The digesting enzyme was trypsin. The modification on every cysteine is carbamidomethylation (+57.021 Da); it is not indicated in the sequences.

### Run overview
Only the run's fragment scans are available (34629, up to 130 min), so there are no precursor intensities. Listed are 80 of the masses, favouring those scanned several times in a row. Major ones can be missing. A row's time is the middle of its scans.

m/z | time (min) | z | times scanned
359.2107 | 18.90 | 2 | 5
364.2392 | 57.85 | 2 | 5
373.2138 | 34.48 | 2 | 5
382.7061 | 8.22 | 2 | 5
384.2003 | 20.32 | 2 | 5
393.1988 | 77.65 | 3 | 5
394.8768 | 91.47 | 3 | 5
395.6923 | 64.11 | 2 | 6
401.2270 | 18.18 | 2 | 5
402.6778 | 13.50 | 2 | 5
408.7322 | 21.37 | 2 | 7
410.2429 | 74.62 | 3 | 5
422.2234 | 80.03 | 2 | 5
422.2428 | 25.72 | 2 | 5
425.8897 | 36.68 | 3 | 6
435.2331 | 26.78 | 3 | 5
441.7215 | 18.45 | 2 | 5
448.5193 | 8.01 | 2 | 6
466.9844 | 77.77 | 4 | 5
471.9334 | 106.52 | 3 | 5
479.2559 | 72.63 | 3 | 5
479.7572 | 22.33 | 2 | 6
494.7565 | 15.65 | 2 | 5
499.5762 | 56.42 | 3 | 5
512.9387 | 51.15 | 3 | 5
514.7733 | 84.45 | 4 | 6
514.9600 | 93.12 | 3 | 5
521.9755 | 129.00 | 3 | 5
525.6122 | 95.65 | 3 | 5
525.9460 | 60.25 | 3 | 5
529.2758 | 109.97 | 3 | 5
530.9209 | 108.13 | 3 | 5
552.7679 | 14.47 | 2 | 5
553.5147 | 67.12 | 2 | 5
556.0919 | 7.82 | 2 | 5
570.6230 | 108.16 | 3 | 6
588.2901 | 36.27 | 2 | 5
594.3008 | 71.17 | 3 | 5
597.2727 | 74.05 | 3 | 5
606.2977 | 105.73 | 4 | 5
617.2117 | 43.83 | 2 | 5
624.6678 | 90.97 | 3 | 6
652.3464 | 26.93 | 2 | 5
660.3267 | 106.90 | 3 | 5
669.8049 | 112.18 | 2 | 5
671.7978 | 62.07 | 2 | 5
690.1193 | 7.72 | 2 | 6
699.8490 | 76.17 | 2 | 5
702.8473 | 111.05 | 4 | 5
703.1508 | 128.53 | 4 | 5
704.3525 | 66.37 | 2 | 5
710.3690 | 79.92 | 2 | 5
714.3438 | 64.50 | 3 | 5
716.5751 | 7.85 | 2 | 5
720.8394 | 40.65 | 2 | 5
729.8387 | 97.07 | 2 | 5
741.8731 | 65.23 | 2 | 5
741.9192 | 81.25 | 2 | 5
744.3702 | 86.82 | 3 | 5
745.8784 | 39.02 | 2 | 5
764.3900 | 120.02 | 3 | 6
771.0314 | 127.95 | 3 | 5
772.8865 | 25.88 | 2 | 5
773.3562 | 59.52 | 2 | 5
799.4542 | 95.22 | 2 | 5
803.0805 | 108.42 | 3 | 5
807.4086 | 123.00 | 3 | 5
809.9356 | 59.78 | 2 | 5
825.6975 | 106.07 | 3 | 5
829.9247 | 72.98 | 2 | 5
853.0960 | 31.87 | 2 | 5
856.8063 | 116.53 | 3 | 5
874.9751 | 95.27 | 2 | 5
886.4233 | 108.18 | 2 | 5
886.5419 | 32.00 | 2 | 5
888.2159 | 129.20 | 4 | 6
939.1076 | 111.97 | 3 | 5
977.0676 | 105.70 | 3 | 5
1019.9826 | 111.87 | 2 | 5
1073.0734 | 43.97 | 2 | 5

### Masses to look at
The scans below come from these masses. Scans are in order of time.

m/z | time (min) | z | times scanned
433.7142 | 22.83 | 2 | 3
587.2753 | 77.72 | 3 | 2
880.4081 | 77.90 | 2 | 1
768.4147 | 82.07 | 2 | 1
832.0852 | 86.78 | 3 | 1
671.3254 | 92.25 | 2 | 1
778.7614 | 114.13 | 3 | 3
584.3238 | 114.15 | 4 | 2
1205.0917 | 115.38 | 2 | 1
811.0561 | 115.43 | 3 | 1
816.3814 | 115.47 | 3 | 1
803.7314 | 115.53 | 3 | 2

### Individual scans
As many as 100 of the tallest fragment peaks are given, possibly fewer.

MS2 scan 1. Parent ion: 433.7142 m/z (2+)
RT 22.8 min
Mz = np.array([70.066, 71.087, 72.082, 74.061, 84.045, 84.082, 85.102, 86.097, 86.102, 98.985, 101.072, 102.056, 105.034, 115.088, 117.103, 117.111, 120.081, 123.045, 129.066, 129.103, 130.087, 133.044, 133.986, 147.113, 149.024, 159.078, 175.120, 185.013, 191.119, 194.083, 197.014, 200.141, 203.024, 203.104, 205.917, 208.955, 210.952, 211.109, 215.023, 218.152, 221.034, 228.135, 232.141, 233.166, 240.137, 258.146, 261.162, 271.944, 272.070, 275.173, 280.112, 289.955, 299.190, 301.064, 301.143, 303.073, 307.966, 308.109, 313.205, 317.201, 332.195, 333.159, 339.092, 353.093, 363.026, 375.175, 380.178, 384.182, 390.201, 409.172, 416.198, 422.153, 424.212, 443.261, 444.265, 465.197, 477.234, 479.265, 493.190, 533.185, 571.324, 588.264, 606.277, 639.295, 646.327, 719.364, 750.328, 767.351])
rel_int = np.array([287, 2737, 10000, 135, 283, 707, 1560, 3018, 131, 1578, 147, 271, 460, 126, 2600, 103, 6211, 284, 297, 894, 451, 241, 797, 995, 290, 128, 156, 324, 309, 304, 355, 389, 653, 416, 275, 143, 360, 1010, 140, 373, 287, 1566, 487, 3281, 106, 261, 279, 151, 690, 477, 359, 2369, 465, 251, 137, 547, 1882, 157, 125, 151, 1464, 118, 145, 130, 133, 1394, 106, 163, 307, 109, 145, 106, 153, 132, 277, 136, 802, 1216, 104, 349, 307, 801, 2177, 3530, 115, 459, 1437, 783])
Call: VQCFGGAK, probability 99%
Fragment annotation:
- 147.113: y1
- 218.152: y2
- 275.173: y3
- 332.195: y4
- 479.265: y5
- 240.137: y5^2
- 639.295: y6
- 767.351: y7
- 384.182: y7^2
- 228.135: b2
- 129.103: y1-H2O
- 130.087: y1-NH3
- 258.146: y3-NH3
- 750.328: y7-NH3
- 211.109: b2-NH3
- 200.141: a2
- 129.066: internal GA
- 280.112: internal CF-CO
- 308.109: internal CF
- 333.159: internal FGGA
- 422.153: internal CFGG
- 493.190: internal QCFG
- 72.082: imm(V)
- 84.045: imm(Q-NH3)
- 84.082: imm(K-NH3)
- 101.072: imm(Q)
- 120.081: imm(F)
- 133.044: imm(C(cam))

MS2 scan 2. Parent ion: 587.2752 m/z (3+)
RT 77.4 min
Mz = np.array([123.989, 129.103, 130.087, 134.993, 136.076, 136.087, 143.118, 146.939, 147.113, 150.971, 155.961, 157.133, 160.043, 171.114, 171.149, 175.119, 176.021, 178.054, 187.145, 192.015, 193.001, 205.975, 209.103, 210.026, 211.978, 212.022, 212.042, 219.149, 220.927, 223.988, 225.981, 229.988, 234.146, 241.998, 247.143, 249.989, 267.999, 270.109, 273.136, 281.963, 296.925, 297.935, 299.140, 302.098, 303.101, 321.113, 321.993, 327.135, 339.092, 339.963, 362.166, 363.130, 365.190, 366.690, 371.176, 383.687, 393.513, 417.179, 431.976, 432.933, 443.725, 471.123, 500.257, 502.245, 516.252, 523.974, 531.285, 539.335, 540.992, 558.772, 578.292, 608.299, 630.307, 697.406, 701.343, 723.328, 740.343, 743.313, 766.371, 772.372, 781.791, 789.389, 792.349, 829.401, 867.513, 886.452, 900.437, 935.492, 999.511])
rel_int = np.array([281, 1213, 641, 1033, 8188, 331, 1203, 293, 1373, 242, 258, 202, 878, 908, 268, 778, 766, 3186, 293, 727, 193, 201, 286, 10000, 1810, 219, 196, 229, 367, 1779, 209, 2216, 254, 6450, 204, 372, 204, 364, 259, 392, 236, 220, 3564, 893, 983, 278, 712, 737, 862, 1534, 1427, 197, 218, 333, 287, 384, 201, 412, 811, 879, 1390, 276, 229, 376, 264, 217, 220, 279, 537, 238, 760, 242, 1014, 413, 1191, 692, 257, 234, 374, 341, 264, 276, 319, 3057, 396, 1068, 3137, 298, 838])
Call: YYEGTFVAGAAGAHMSK, probability 99%
Fragment annotation:
- 147.113: y1
- 234.146: y2
- 365.190: y3
- 502.245: y4
- 630.307: y6
- 701.343: y7
- 772.372: y8
- 829.401: y9
- 900.437: y10
- 999.511: y11
- 500.257: y11^2
- 327.135: b2
- 129.103: y1-H2O
- 130.087: y1-NH3
- 743.313: b6-H2O
- 299.140: a2
- 136.076: imm(Y)

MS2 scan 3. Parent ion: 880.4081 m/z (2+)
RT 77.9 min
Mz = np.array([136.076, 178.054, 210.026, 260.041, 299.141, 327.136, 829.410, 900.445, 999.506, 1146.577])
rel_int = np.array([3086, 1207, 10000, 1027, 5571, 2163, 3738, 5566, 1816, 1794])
Same neutral mass as scan 2, at another charge and at about the same time. Shared peaks include scan 2's b2, y9, y10 and y11.
Call: YYEGTFVAGAAGAHMSK, probability 90%
Fragment annotation:
- 829.410: y9
- 900.445: y10
- 999.506: y11
- 1146.577: y12
- 327.136: b2
- 299.141: a2
- 136.076: imm(Y)

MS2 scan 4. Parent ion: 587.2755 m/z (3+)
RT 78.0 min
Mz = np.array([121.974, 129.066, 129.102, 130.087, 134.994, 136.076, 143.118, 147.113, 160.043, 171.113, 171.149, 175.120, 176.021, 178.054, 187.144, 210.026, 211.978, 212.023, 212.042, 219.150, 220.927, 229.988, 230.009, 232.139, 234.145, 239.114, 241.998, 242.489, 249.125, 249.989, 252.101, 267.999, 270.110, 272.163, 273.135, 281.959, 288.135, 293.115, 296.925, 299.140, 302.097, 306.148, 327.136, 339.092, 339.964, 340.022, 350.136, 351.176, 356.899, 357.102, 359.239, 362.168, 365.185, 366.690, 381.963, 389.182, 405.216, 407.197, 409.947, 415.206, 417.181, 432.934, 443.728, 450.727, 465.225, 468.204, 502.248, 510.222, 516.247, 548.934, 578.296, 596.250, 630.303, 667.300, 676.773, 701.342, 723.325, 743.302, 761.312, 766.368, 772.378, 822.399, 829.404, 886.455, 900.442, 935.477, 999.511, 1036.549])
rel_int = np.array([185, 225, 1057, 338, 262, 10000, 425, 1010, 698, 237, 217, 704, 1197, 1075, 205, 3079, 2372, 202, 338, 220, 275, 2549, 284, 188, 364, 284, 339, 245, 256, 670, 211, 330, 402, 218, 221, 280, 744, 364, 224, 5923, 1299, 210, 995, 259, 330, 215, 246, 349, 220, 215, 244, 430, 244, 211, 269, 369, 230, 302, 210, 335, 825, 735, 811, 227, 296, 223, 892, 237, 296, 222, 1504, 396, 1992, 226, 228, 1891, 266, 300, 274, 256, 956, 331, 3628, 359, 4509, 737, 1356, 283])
Same precursor as scan 2. The peaks in common include that scan's y3, y4, y6, y7, y8, y9, y10 and y11.
Call: YYEGTFVAGAAGAHMSK, probability 99%
Fragment annotation:
- 147.113: y1
- 234.145: y2
- 365.185: y3
- 502.248: y4
- 630.303: y6
- 701.342: y7
- 351.176: y7^2
- 772.378: y8
- 829.404: y9
- 415.206: y9^2
- 900.442: y10
- 450.727: y10^2
- 999.511: y11
- 327.136: b2
- 761.312: b6
- 129.102: y1-H2O
- 130.087: y1-NH3
- 596.250: b5-H2O
- 743.302: b6-H2O
- 299.140: a2
- 129.066: internal AG
- 143.118: internal VA-CO
- 171.113: internal VA
- 249.125: internal TF
- 288.135: internal GTF-H2O
- 293.115: internal YE
- 306.148: internal GTF
- 350.136: internal YEG
- 405.216: internal GTFV
- 136.076: imm(Y)

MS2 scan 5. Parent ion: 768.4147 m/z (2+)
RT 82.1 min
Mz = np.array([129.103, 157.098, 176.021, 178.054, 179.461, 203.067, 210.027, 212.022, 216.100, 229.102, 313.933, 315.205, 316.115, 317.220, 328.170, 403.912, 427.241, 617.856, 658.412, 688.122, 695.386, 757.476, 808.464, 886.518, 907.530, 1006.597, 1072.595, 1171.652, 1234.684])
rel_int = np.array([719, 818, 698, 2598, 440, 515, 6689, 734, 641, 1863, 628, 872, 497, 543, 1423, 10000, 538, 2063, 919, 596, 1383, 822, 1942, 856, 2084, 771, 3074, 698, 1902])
Call: SDVPMVVLATAHPAK, probability 99%
Fragment annotation:
- 315.205: y3
- 695.386: y7
- 808.464: y8
- 907.530: y9
- 1006.597: y10
- 1234.684: y12
- 617.856: y12^2
- 203.067: b2
- 129.103: y1-H2O
- 328.170: internal VPM

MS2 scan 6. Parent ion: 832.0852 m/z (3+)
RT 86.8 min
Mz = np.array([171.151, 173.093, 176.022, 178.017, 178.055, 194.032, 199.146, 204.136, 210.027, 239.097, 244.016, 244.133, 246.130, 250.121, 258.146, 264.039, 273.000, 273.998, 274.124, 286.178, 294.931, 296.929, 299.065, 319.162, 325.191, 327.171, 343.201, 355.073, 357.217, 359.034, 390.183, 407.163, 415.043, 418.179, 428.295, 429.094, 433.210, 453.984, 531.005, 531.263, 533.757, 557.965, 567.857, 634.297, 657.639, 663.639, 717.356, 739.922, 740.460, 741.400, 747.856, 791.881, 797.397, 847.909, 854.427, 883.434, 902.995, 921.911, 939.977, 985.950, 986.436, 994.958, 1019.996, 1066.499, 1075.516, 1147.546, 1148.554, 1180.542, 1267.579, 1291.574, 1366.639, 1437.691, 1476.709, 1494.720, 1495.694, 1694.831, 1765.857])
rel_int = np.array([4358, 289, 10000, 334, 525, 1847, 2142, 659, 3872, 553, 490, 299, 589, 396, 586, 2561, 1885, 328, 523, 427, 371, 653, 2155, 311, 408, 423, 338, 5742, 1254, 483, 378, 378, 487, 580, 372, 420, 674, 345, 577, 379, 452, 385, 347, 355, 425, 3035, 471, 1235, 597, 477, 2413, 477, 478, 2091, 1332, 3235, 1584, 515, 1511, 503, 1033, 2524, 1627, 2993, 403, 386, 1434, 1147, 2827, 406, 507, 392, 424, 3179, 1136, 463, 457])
Call: VVSGLCIATVGAVSNPDHGNINDGK, probability 99%
Fragment annotation:
- 204.136: y2
- 319.162: y3
- 433.210: y4
- 717.356: y7
- 854.427: y8
- 1066.499: y10
- 533.757: y10^2
- 1180.542: y11
- 1267.579: y12
- 634.297: y12^2
- 1366.639: y13
- 1437.691: y14
- 1494.720: y15
- 747.856: y15^2
- 797.397: y16^2
- 1694.831: y17
- 847.909: y17^2
- 1765.857: y18
- 883.434: y18^2
- 939.977: y19^2
- 1019.996: y20^2
- 1148.554: y23^2
- 199.146: b2
- 286.178: b3
- 343.201: b4
- 1476.709: y15-H2O
- 325.191: b4-H2O
- 171.151: a2
- 173.093: internal AT
- 244.133: internal VSG
- 246.130: internal LC-CO
- 258.146: internal SGL
- 274.124: internal LC
- 357.217: internal VSGL
- 418.179: internal SGLC

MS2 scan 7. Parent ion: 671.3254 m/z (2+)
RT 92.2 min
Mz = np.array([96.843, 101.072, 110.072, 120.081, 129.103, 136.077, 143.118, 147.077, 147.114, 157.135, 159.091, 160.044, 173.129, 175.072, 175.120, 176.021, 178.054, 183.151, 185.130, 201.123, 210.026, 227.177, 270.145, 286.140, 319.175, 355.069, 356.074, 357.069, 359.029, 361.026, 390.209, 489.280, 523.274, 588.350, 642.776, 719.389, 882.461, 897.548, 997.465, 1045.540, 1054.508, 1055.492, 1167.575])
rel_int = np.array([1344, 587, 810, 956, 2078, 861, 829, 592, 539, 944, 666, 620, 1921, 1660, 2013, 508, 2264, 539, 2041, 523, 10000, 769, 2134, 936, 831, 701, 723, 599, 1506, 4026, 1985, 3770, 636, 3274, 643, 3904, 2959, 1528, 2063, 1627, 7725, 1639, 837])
Call: SSLGDYMVVASGR, probability 99%
Fragment annotation:
- 175.120: y1
- 319.175: y3
- 390.209: y4
- 489.280: y5
- 588.350: y6
- 719.389: y7
- 882.461: y8
- 997.465: y9
- 1054.508: y10
- 1167.575: y11
- 175.072: b2
- 270.145: b3-H2O
- 147.077: a2
- 173.129: internal SL-CO
- 201.123: internal SL
- 286.140: internal LGD
- 136.077: imm(Y)

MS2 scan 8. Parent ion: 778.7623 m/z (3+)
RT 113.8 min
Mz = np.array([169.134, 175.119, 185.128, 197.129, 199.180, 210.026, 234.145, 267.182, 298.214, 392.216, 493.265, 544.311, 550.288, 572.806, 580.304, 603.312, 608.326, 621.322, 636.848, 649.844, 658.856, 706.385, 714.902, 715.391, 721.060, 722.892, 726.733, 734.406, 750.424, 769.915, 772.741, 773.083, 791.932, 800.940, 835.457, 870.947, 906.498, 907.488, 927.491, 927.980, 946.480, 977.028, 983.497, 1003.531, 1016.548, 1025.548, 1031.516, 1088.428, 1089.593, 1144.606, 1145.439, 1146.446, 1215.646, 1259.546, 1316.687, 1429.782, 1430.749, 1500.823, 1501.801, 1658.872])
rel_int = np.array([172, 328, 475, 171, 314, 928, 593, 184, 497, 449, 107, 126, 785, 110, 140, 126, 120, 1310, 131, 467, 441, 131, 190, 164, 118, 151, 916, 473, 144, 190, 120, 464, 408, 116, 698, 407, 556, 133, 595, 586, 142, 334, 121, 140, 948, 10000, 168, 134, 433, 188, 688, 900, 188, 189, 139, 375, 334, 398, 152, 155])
Call: GVKPVISDRDFTIATIAGTSASK, probability 99%
Fragment annotation:
- 234.145: y2
- 392.216: y4
- 493.265: y5
- 550.288: y6
- 621.322: y7
- 734.406: y8
- 835.457: y9
- 906.498: y10
- 769.915: y15^2
- 870.947: y17^2
- 927.491: y18^2
- 977.028: y19^2
- 1025.548: y20^2
- 1089.593: y21^2
- 726.733: y21^3
- 714.902: b13^2
- 750.424: b14^2
- 800.940: b15^2
- 603.312: y7-H2O
- 1016.548: y20-H2O^2
- 267.182: b3-H2O
- 649.844: b12-NH3^2
- 706.385: b13-NH3^2
- 791.932: b15-H2O^2
- 773.083: precursor-NH3^3
- 169.134: internal PV-CO
- 185.128: internal IA
- 197.129: internal PV

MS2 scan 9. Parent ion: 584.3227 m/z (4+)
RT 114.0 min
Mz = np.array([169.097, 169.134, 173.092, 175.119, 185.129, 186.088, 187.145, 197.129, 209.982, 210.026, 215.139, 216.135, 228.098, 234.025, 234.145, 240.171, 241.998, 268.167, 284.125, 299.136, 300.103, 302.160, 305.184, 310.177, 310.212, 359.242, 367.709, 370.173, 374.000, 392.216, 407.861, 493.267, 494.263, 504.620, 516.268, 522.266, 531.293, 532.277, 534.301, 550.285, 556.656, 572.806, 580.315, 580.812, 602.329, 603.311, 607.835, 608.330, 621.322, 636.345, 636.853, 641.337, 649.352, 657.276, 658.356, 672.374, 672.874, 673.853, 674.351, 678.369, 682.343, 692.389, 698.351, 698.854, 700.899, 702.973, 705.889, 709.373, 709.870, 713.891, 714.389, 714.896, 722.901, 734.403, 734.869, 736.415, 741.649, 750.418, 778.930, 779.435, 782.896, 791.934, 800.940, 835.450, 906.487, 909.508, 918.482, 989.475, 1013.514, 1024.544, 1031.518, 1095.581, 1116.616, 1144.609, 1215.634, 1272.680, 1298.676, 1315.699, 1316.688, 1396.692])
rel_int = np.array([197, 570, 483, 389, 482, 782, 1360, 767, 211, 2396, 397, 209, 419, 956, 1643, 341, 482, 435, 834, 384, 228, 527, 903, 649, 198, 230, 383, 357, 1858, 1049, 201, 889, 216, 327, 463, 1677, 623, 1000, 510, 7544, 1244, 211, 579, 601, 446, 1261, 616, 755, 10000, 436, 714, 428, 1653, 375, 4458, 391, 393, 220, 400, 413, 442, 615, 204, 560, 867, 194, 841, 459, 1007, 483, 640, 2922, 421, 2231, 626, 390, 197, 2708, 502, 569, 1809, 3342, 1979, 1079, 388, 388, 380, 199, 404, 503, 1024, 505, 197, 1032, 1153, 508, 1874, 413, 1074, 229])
Same neutral mass as scan 8, in a different charge state and at about the same time. The peaks in common include that scan's y2, y4, y5, y6, y7, y8, y9 and y10.
Call: GVKPVISDRDFTIATIAGTSASK, probability 99%
Fragment annotation:
- 234.145: y2
- 305.184: y3
- 392.216: y4
- 493.267: y5
- 550.285: y6
- 621.322: y7
- 734.403: y8
- 367.709: y8^2
- 835.450: y9
- 906.487: y10
- 534.301: b10^2
- 607.835: b11^2
- 1315.699: b12
- 658.356: b12^2
- 714.896: b13^2
- 750.418: b14^2
- 800.940: b15^2
- 216.135: y2-H2O
- 532.277: y6-H2O
- 603.311: y7-H2O
- 302.160: y7-H2O^2
- 918.482: y18-H2O^2
- 268.167: b3-NH3
- 779.435: b8-NH3
- 1298.676: b12-NH3
- 649.352: b12-H2O^2
- 705.889: b13-H2O^2
- 791.934: b15-H2O^2
- 169.134: internal PV-CO
- 173.092: internal AT
- 185.129: internal IA
- 187.145: internal TI-CO
- 197.129: internal PV
- 215.139: internal TI
- 310.212: internal PVI

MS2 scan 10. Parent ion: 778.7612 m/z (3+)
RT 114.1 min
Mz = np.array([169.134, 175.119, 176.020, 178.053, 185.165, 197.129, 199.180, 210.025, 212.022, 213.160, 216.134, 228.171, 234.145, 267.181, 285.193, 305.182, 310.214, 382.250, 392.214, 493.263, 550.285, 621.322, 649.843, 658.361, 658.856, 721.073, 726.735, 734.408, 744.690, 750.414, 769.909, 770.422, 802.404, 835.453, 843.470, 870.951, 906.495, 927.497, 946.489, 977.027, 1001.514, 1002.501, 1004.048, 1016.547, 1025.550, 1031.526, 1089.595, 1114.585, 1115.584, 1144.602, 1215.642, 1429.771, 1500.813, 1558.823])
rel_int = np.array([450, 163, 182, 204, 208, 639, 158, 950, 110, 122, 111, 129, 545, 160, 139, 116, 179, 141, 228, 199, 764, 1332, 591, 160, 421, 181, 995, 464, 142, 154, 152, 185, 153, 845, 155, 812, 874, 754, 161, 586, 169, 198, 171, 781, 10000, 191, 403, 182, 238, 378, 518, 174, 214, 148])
Same neutral mass as scan 9, at another charge and at about the same time. Shared peaks include scan 9's y3, y4, y5, y6, y7, y8, y9 and y10.
Call: GVKPVISDRDFTIATIAGTSASK, probability 99%
Fragment annotation:
- 234.145: y2
- 305.182: y3
- 392.214: y4
- 493.263: y5
- 550.285: y6
- 621.322: y7
- 734.408: y8
- 835.453: y9
- 906.495: y10
- 769.909: y15^2
- 870.951: y17^2
- 927.497: y18^2
- 977.027: y19^2
- 1025.550: y20^2
- 1089.595: y21^2
- 726.735: y21^3
- 285.193: b3
- 382.250: b4
- 658.361: b12^2
- 750.414: b14^2
- 216.134: y2-H2O
- 1016.547: y20-H2O^2
- 267.181: b3-H2O
- 649.843: b12-NH3^2
- 169.134: internal PV-CO
- 185.165: internal VI-CO
- 197.129: internal PV
- 213.160: internal VI
- 228.171: internal VK
- 310.214: internal PVI

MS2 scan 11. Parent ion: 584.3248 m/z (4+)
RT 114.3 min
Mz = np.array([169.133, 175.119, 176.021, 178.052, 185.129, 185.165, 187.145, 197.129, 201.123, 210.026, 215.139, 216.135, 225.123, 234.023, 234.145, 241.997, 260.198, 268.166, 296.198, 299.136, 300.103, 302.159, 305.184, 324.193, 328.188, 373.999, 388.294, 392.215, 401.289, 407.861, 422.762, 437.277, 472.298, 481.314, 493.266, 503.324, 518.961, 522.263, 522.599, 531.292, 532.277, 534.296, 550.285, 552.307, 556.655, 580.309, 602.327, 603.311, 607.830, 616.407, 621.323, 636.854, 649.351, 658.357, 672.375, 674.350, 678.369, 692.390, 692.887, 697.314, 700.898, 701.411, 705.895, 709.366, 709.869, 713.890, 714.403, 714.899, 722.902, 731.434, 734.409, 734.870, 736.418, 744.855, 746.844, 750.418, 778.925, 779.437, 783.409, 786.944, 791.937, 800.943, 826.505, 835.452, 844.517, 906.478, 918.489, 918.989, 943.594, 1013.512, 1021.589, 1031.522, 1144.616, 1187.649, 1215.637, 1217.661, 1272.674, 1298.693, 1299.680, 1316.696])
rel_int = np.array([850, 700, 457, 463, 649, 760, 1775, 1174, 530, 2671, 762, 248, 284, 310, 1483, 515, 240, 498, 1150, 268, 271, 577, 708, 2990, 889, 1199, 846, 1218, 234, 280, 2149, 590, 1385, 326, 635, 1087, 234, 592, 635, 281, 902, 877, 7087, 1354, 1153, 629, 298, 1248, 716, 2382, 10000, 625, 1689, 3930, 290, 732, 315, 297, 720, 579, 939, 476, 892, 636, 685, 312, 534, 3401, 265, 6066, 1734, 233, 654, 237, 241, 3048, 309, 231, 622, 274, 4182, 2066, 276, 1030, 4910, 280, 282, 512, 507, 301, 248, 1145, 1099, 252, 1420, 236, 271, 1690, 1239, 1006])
The same neutral mass as scan 8, in a different charge state. Recurring here: scan 8's b15^2, y2, y4, y5, y6, y7, y8 and y9.
Call: GVKPVISDRDFTIATIAGTSASK, probability 99%
Fragment annotation:
- 234.145: y2
- 305.184: y3
- 392.215: y4
- 493.266: y5
- 550.285: y6
- 621.323: y7
- 734.409: y8
- 835.452: y9
- 481.314: b5
- 534.296: b10^2
- 607.830: b11^2
- 658.357: b12^2
- 714.899: b13^2
- 750.418: b14^2
- 800.943: b15^2
- 216.135: y2-H2O
- 532.277: y6-H2O
- 603.311: y7-H2O
- 302.159: y7-H2O^2
- 552.307: y12-NH3^2
- 918.489: y18-H2O^2
- 268.166: b3-NH3
- 779.437: b8-NH3
- 1298.693: b12-NH3
- 649.351: b12-H2O^2
- 705.895: b13-H2O^2
- 791.937: b15-H2O^2
- 169.133: internal PV-CO
- 185.129: internal IA
- 187.145: internal TI-CO
- 197.129: internal PV
- 201.123: internal IS
- 215.139: internal TI
- 918.989: y18-H2O^2 M+1

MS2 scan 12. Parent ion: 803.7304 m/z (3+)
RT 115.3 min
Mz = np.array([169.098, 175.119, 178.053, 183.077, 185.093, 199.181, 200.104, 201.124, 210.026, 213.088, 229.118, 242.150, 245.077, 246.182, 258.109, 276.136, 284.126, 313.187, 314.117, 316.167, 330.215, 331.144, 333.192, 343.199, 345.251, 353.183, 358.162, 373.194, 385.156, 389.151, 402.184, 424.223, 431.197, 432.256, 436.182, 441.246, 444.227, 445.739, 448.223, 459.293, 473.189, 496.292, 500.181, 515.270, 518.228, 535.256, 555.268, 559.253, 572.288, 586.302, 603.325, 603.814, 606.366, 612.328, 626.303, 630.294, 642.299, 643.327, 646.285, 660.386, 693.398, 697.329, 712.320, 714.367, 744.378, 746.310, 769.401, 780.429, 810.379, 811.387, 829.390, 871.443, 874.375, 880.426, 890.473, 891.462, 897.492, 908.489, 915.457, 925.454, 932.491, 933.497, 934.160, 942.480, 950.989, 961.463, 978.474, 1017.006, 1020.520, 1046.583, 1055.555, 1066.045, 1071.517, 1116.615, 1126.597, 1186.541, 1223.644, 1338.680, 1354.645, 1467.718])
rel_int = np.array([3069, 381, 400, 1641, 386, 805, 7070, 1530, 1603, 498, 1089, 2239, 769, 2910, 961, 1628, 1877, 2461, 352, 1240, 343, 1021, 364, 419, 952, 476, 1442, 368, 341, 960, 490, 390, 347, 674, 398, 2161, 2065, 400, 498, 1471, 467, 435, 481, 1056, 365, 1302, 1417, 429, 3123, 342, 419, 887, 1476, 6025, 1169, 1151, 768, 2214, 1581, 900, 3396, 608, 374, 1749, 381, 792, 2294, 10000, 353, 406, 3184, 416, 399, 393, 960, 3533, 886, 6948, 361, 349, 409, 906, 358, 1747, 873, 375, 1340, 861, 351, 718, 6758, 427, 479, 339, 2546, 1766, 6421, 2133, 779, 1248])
Call: AQLQMAADIEDPAFQSSFNVVK, probability 99%
Fragment annotation:
- 246.182: y2
- 345.251: y3
- 459.293: y4
- 606.366: y5
- 693.398: y6
- 780.429: y7
- 908.489: y8
- 1055.555: y9
- 1126.597: y10
- 1223.644: y11
- 612.328: y11^2
- 1338.680: y12
- 1467.718: y13
- 200.104: b2
- 313.187: b3
- 441.246: b4
- 572.288: b5
- 643.327: b6
- 714.367: b7
- 829.390: b8
- 942.480: b9
- 1071.517: b10
- 1186.541: b11
- 1354.645: b13
- 890.473: y8-H2O
- 891.462: y8-NH3
- 445.739: y8-H2O^2
- 603.325: y11-H2O^2
- 603.814: y11-NH3^2
- 183.077: b2-NH3
- 424.223: b4-NH3
- 555.268: b5-NH3
- 626.303: b6-NH3
- 697.329: b7-NH3
- 811.387: b8-H2O
- 925.454: b9-NH3
- 169.098: internal PA
- 185.093: internal DP-CO
- 201.124: internal DI-CO
- 213.088: internal DP
- 229.118: internal DI
- 242.150: internal QL
- 245.077: internal ED
- 258.109: internal AAD
- 276.136: internal FQ
- 284.126: internal DPA
- 316.167: internal PAF
- 331.144: internal QMA
- 358.162: internal DIE
- 373.194: internal LQM
- 389.151: internal MAAD
- 402.184: internal QMAA
- 431.197: internal DPAF
- 436.182: internal SSFN
- 444.227: internal LQMA
- 448.223: internal SFNV
- 473.189: internal DIED

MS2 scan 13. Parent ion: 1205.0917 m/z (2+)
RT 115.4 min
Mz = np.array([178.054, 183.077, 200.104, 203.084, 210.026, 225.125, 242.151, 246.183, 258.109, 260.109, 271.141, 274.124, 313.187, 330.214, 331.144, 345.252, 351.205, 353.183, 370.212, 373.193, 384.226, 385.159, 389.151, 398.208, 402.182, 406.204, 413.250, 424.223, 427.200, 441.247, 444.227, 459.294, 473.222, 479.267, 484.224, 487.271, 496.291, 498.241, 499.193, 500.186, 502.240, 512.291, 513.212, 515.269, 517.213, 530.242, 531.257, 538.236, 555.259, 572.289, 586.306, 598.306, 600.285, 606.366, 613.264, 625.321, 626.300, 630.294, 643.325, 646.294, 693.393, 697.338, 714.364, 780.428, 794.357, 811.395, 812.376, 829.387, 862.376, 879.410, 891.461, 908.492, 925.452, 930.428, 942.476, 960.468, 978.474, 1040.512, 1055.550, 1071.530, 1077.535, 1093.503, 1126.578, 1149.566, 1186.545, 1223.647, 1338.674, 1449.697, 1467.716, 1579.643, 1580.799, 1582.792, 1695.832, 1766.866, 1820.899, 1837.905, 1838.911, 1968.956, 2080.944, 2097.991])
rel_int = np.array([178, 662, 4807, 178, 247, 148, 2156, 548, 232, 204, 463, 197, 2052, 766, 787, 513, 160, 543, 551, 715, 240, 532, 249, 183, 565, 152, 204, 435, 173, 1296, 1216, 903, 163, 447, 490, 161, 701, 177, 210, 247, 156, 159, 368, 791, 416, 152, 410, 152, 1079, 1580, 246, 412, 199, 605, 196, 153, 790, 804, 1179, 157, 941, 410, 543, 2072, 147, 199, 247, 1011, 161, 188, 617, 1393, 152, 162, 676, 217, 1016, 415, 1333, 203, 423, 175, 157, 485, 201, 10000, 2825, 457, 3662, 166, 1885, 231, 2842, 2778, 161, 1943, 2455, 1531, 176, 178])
Same neutral mass as scan 12, at another charge and at about the same time. Recurring here: scan 12's y5, y6, y7, y8, y9, y11, y12 and y13.
Call: AQLQMAADIEDPAFQSSFNVVK, probability 99%
Fragment annotation:
- 246.183: y2
- 345.252: y3
- 459.294: y4
- 606.366: y5
- 693.393: y6
- 780.428: y7
- 908.492: y8
- 1055.550: y9
- 1223.647: y11
- 1338.674: y12
- 1467.716: y13
- 1580.799: y14
- 1695.832: y15
- 1766.866: y16
- 1837.905: y17
- 1968.956: y18
- 200.104: b2
- 313.187: b3
- 441.247: b4
- 572.289: b5
- 643.325: b6
- 714.364: b7
- 829.387: b8
- 942.476: b9
- 1186.545: b11
- 891.461: y8-NH3
- 1449.697: y13-H2O
- 183.077: b2-NH3
- 424.223: b4-NH3
- 555.259: b5-NH3
- 625.321: b6-H2O
- 626.300: b6-NH3
- 697.338: b7-NH3
- 925.452: b9-NH3
- 413.250: a4
- 203.084: internal MA
- 242.151: internal QL
- 258.109: internal AAD
- 260.109: internal QM
- 274.124: internal MAA
- 331.144: internal QMA
- 370.212: internal QLQ
- 373.193: internal LQM
- 389.151: internal MAAD
- 402.182: internal QMAA
- 444.227: internal LQMA
- 531.257: internal PAFQS
- 1838.911: y17 M+1

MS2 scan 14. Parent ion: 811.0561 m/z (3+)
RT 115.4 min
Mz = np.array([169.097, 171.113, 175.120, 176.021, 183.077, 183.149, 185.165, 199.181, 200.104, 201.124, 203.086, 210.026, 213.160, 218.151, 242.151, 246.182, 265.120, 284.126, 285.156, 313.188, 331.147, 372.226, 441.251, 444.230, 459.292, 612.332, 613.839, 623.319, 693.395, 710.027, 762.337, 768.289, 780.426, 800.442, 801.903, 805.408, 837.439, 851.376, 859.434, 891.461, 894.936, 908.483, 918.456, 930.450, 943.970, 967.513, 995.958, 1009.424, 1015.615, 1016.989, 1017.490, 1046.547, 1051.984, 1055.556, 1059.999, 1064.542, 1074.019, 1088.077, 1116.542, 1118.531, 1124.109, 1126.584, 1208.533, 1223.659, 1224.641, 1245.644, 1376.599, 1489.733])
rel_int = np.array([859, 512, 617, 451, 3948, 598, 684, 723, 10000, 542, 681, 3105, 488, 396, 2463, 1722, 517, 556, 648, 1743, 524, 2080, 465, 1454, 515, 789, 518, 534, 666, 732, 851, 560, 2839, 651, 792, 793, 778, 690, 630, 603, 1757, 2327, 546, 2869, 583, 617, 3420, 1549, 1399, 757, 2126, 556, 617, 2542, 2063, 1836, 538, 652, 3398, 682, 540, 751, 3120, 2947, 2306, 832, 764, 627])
Against scan 12, the neutral mass is about 21.98 Da heavier. The peaks in common include that scan's y4, y6, y7, y8, y9, y10, y11 and y11^2. Shifted by that mass: that scan's b11 to 1208.533, b13 to 1376.599.
Call: AQLQMAADIEDPAFQSSFNVVK with a sodium ion in place of a proton (+21.982 Da) (unlocalised), probability 90%
Fragment annotation:
- 246.182: y2
- 459.292: y4
- 693.395: y6
- 780.426: y7
- 908.483: y8
- 1055.556: y9
- 1126.584: y10
- 1223.659: y11
- 612.332: y11^2
- 801.903: y14^2
- 894.936: y16^2
- 930.450: y17^2
- 995.958: y18^2
- 1059.999: y19^2
- 1116.542: y20^2
- 200.104: b2
- 313.188: b3
- 441.251: b4
- 1208.533: b11
- 1376.599: b13
- 891.461: y8-NH3
- 183.077: b2-NH3
- 169.097: internal PA
- 203.086: internal MA
- 242.151: internal QL
- 284.126: internal DPA
- 331.147: internal QMA
- 444.230: internal LQMA

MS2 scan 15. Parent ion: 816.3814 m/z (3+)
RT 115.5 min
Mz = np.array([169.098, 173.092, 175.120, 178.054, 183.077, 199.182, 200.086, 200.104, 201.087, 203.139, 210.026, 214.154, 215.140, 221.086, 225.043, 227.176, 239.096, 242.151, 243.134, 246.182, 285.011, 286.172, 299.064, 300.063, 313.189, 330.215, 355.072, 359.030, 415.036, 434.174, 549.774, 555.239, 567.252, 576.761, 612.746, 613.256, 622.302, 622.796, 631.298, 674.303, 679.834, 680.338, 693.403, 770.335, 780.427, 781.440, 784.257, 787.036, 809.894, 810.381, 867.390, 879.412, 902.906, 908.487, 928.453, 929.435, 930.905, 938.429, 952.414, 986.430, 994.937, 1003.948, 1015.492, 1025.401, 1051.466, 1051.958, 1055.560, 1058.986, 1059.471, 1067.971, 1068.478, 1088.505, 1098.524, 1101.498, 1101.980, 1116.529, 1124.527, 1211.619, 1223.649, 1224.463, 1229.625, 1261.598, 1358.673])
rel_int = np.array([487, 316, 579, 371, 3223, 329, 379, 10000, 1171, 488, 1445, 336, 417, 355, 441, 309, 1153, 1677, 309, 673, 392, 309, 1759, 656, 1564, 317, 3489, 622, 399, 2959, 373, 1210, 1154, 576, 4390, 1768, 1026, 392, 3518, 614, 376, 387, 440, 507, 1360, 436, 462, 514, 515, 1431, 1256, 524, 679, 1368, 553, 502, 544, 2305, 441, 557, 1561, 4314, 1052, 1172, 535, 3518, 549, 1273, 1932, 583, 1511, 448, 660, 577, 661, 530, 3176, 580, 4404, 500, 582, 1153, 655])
Relative to scan 12, this peptide measures about 37.95 Da heavier. Recurring here: that scan's b2, b3, y2, y6, y7, y8, y9 and y11.
Call: AQLQMAADIEDPAFQSSFNVVK plus a potassium ion in place of a proton (+37.956 Da), site not determined, probability 90%
Fragment annotation:
- 246.182: y2
- 693.403: y6
- 780.427: y7
- 908.487: y8
- 1055.560: y9
- 1223.649: y11
- 809.894: y14^2
- 867.390: y15^2
- 902.906: y16^2
- 938.429: y17^2
- 1003.948: y18^2
- 1067.971: y19^2
- 1124.527: y20^2
- 200.104: b2
- 313.189: b3
- 929.435: y17-H2O^2
- 994.937: y18-H2O^2
- 1058.986: y19-H2O^2
- 1059.471: y19-NH3^2
- 183.077: b2-NH3
- 810.381: precursor-H2O^3
- 169.098: internal PA
- 214.154: internal QL-CO
- 242.151: internal QL

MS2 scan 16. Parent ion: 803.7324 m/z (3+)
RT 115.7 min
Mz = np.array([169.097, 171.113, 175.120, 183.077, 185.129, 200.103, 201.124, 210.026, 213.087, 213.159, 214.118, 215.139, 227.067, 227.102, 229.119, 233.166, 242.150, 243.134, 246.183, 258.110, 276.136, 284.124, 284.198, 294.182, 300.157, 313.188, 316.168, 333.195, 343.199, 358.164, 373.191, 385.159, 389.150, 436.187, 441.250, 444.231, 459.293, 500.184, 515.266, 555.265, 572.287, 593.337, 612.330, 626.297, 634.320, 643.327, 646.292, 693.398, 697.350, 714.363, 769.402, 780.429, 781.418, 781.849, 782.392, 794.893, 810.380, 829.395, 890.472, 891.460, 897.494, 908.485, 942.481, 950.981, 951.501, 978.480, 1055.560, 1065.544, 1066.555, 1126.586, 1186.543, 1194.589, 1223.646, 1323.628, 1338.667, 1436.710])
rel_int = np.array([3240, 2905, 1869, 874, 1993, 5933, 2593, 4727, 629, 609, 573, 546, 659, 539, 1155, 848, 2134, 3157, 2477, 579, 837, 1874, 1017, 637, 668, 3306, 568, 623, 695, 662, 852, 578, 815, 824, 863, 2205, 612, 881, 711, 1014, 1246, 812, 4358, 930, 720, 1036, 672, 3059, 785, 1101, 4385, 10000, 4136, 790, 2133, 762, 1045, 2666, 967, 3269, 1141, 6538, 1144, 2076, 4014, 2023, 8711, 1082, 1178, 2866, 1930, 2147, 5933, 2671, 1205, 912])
Same precursor as scan 12 and at about the same time. Shared peaks include scan 12's y6, y7, y8, y9, y10, y11, y11^2 and y12.
Call: AQLQMAADIEDPAFQSSFNVVK, probability 99%
Fragment annotation:
- 246.183: y2
- 459.293: y4
- 693.398: y6
- 780.429: y7
- 908.485: y8
- 1055.560: y9
- 1126.586: y10
- 1223.646: y11
- 612.330: y11^2
- 1338.667: y12
- 200.103: b2
- 313.188: b3
- 441.250: b4
- 572.287: b5
- 643.327: b6
- 714.363: b7
- 829.395: b8
- 942.481: b9
- 1186.543: b11
- 890.472: y8-H2O
- 891.460: y8-NH3
- 782.392: y14-NH3^2
- 183.077: b2-NH3
- 555.265: b5-NH3
- 626.297: b6-NH3
- 169.097: internal PA
- 201.124: internal DI-CO
- 213.087: internal DP
- 214.118: internal NV
- 215.139: internal IE-CO
- 229.119: internal DI
- 242.150: internal QL
- 243.134: internal IE
- 258.110: internal AAD
- 276.136: internal FQ
- 284.124: internal DPA
- 300.157: internal ADI
- 316.168: internal PAF
- 358.164: internal DIE
- 373.191: internal LQM
- 389.150: internal MAAD
- 436.187: internal SSFN
- 444.231: internal LQMA

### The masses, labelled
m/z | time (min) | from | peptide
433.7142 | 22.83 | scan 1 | VQCFGGAK
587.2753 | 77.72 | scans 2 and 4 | YYEGTFVAGAAGAHMSK
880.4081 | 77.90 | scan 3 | YYEGTFVAGAAGAHMSK
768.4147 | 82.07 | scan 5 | SDVPMVVLATAHPAK
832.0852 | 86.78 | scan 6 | VVSGLCIATVGAVSNPDHGNINDGK
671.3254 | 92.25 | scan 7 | SSLGDYMVVASGR
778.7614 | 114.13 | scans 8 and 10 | GVKPVISDRDFTIATIAGTSASK
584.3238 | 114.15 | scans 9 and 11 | GVKPVISDRDFTIATIAGTSASK
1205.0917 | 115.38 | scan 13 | AQLQMAADIEDPAFQSSFNVVK
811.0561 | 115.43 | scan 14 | AQLQMAADIEDPAFQSSFNVVK plus a sodium ion in place of a proton (+21.982 Da), site not determined
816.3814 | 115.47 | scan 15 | AQLQMAADIEDPAFQSSFNVVK + a potassium ion in place of a proton (+37.956 Da) (site open)
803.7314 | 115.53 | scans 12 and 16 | AQLQMAADIEDPAFQSSFNVVK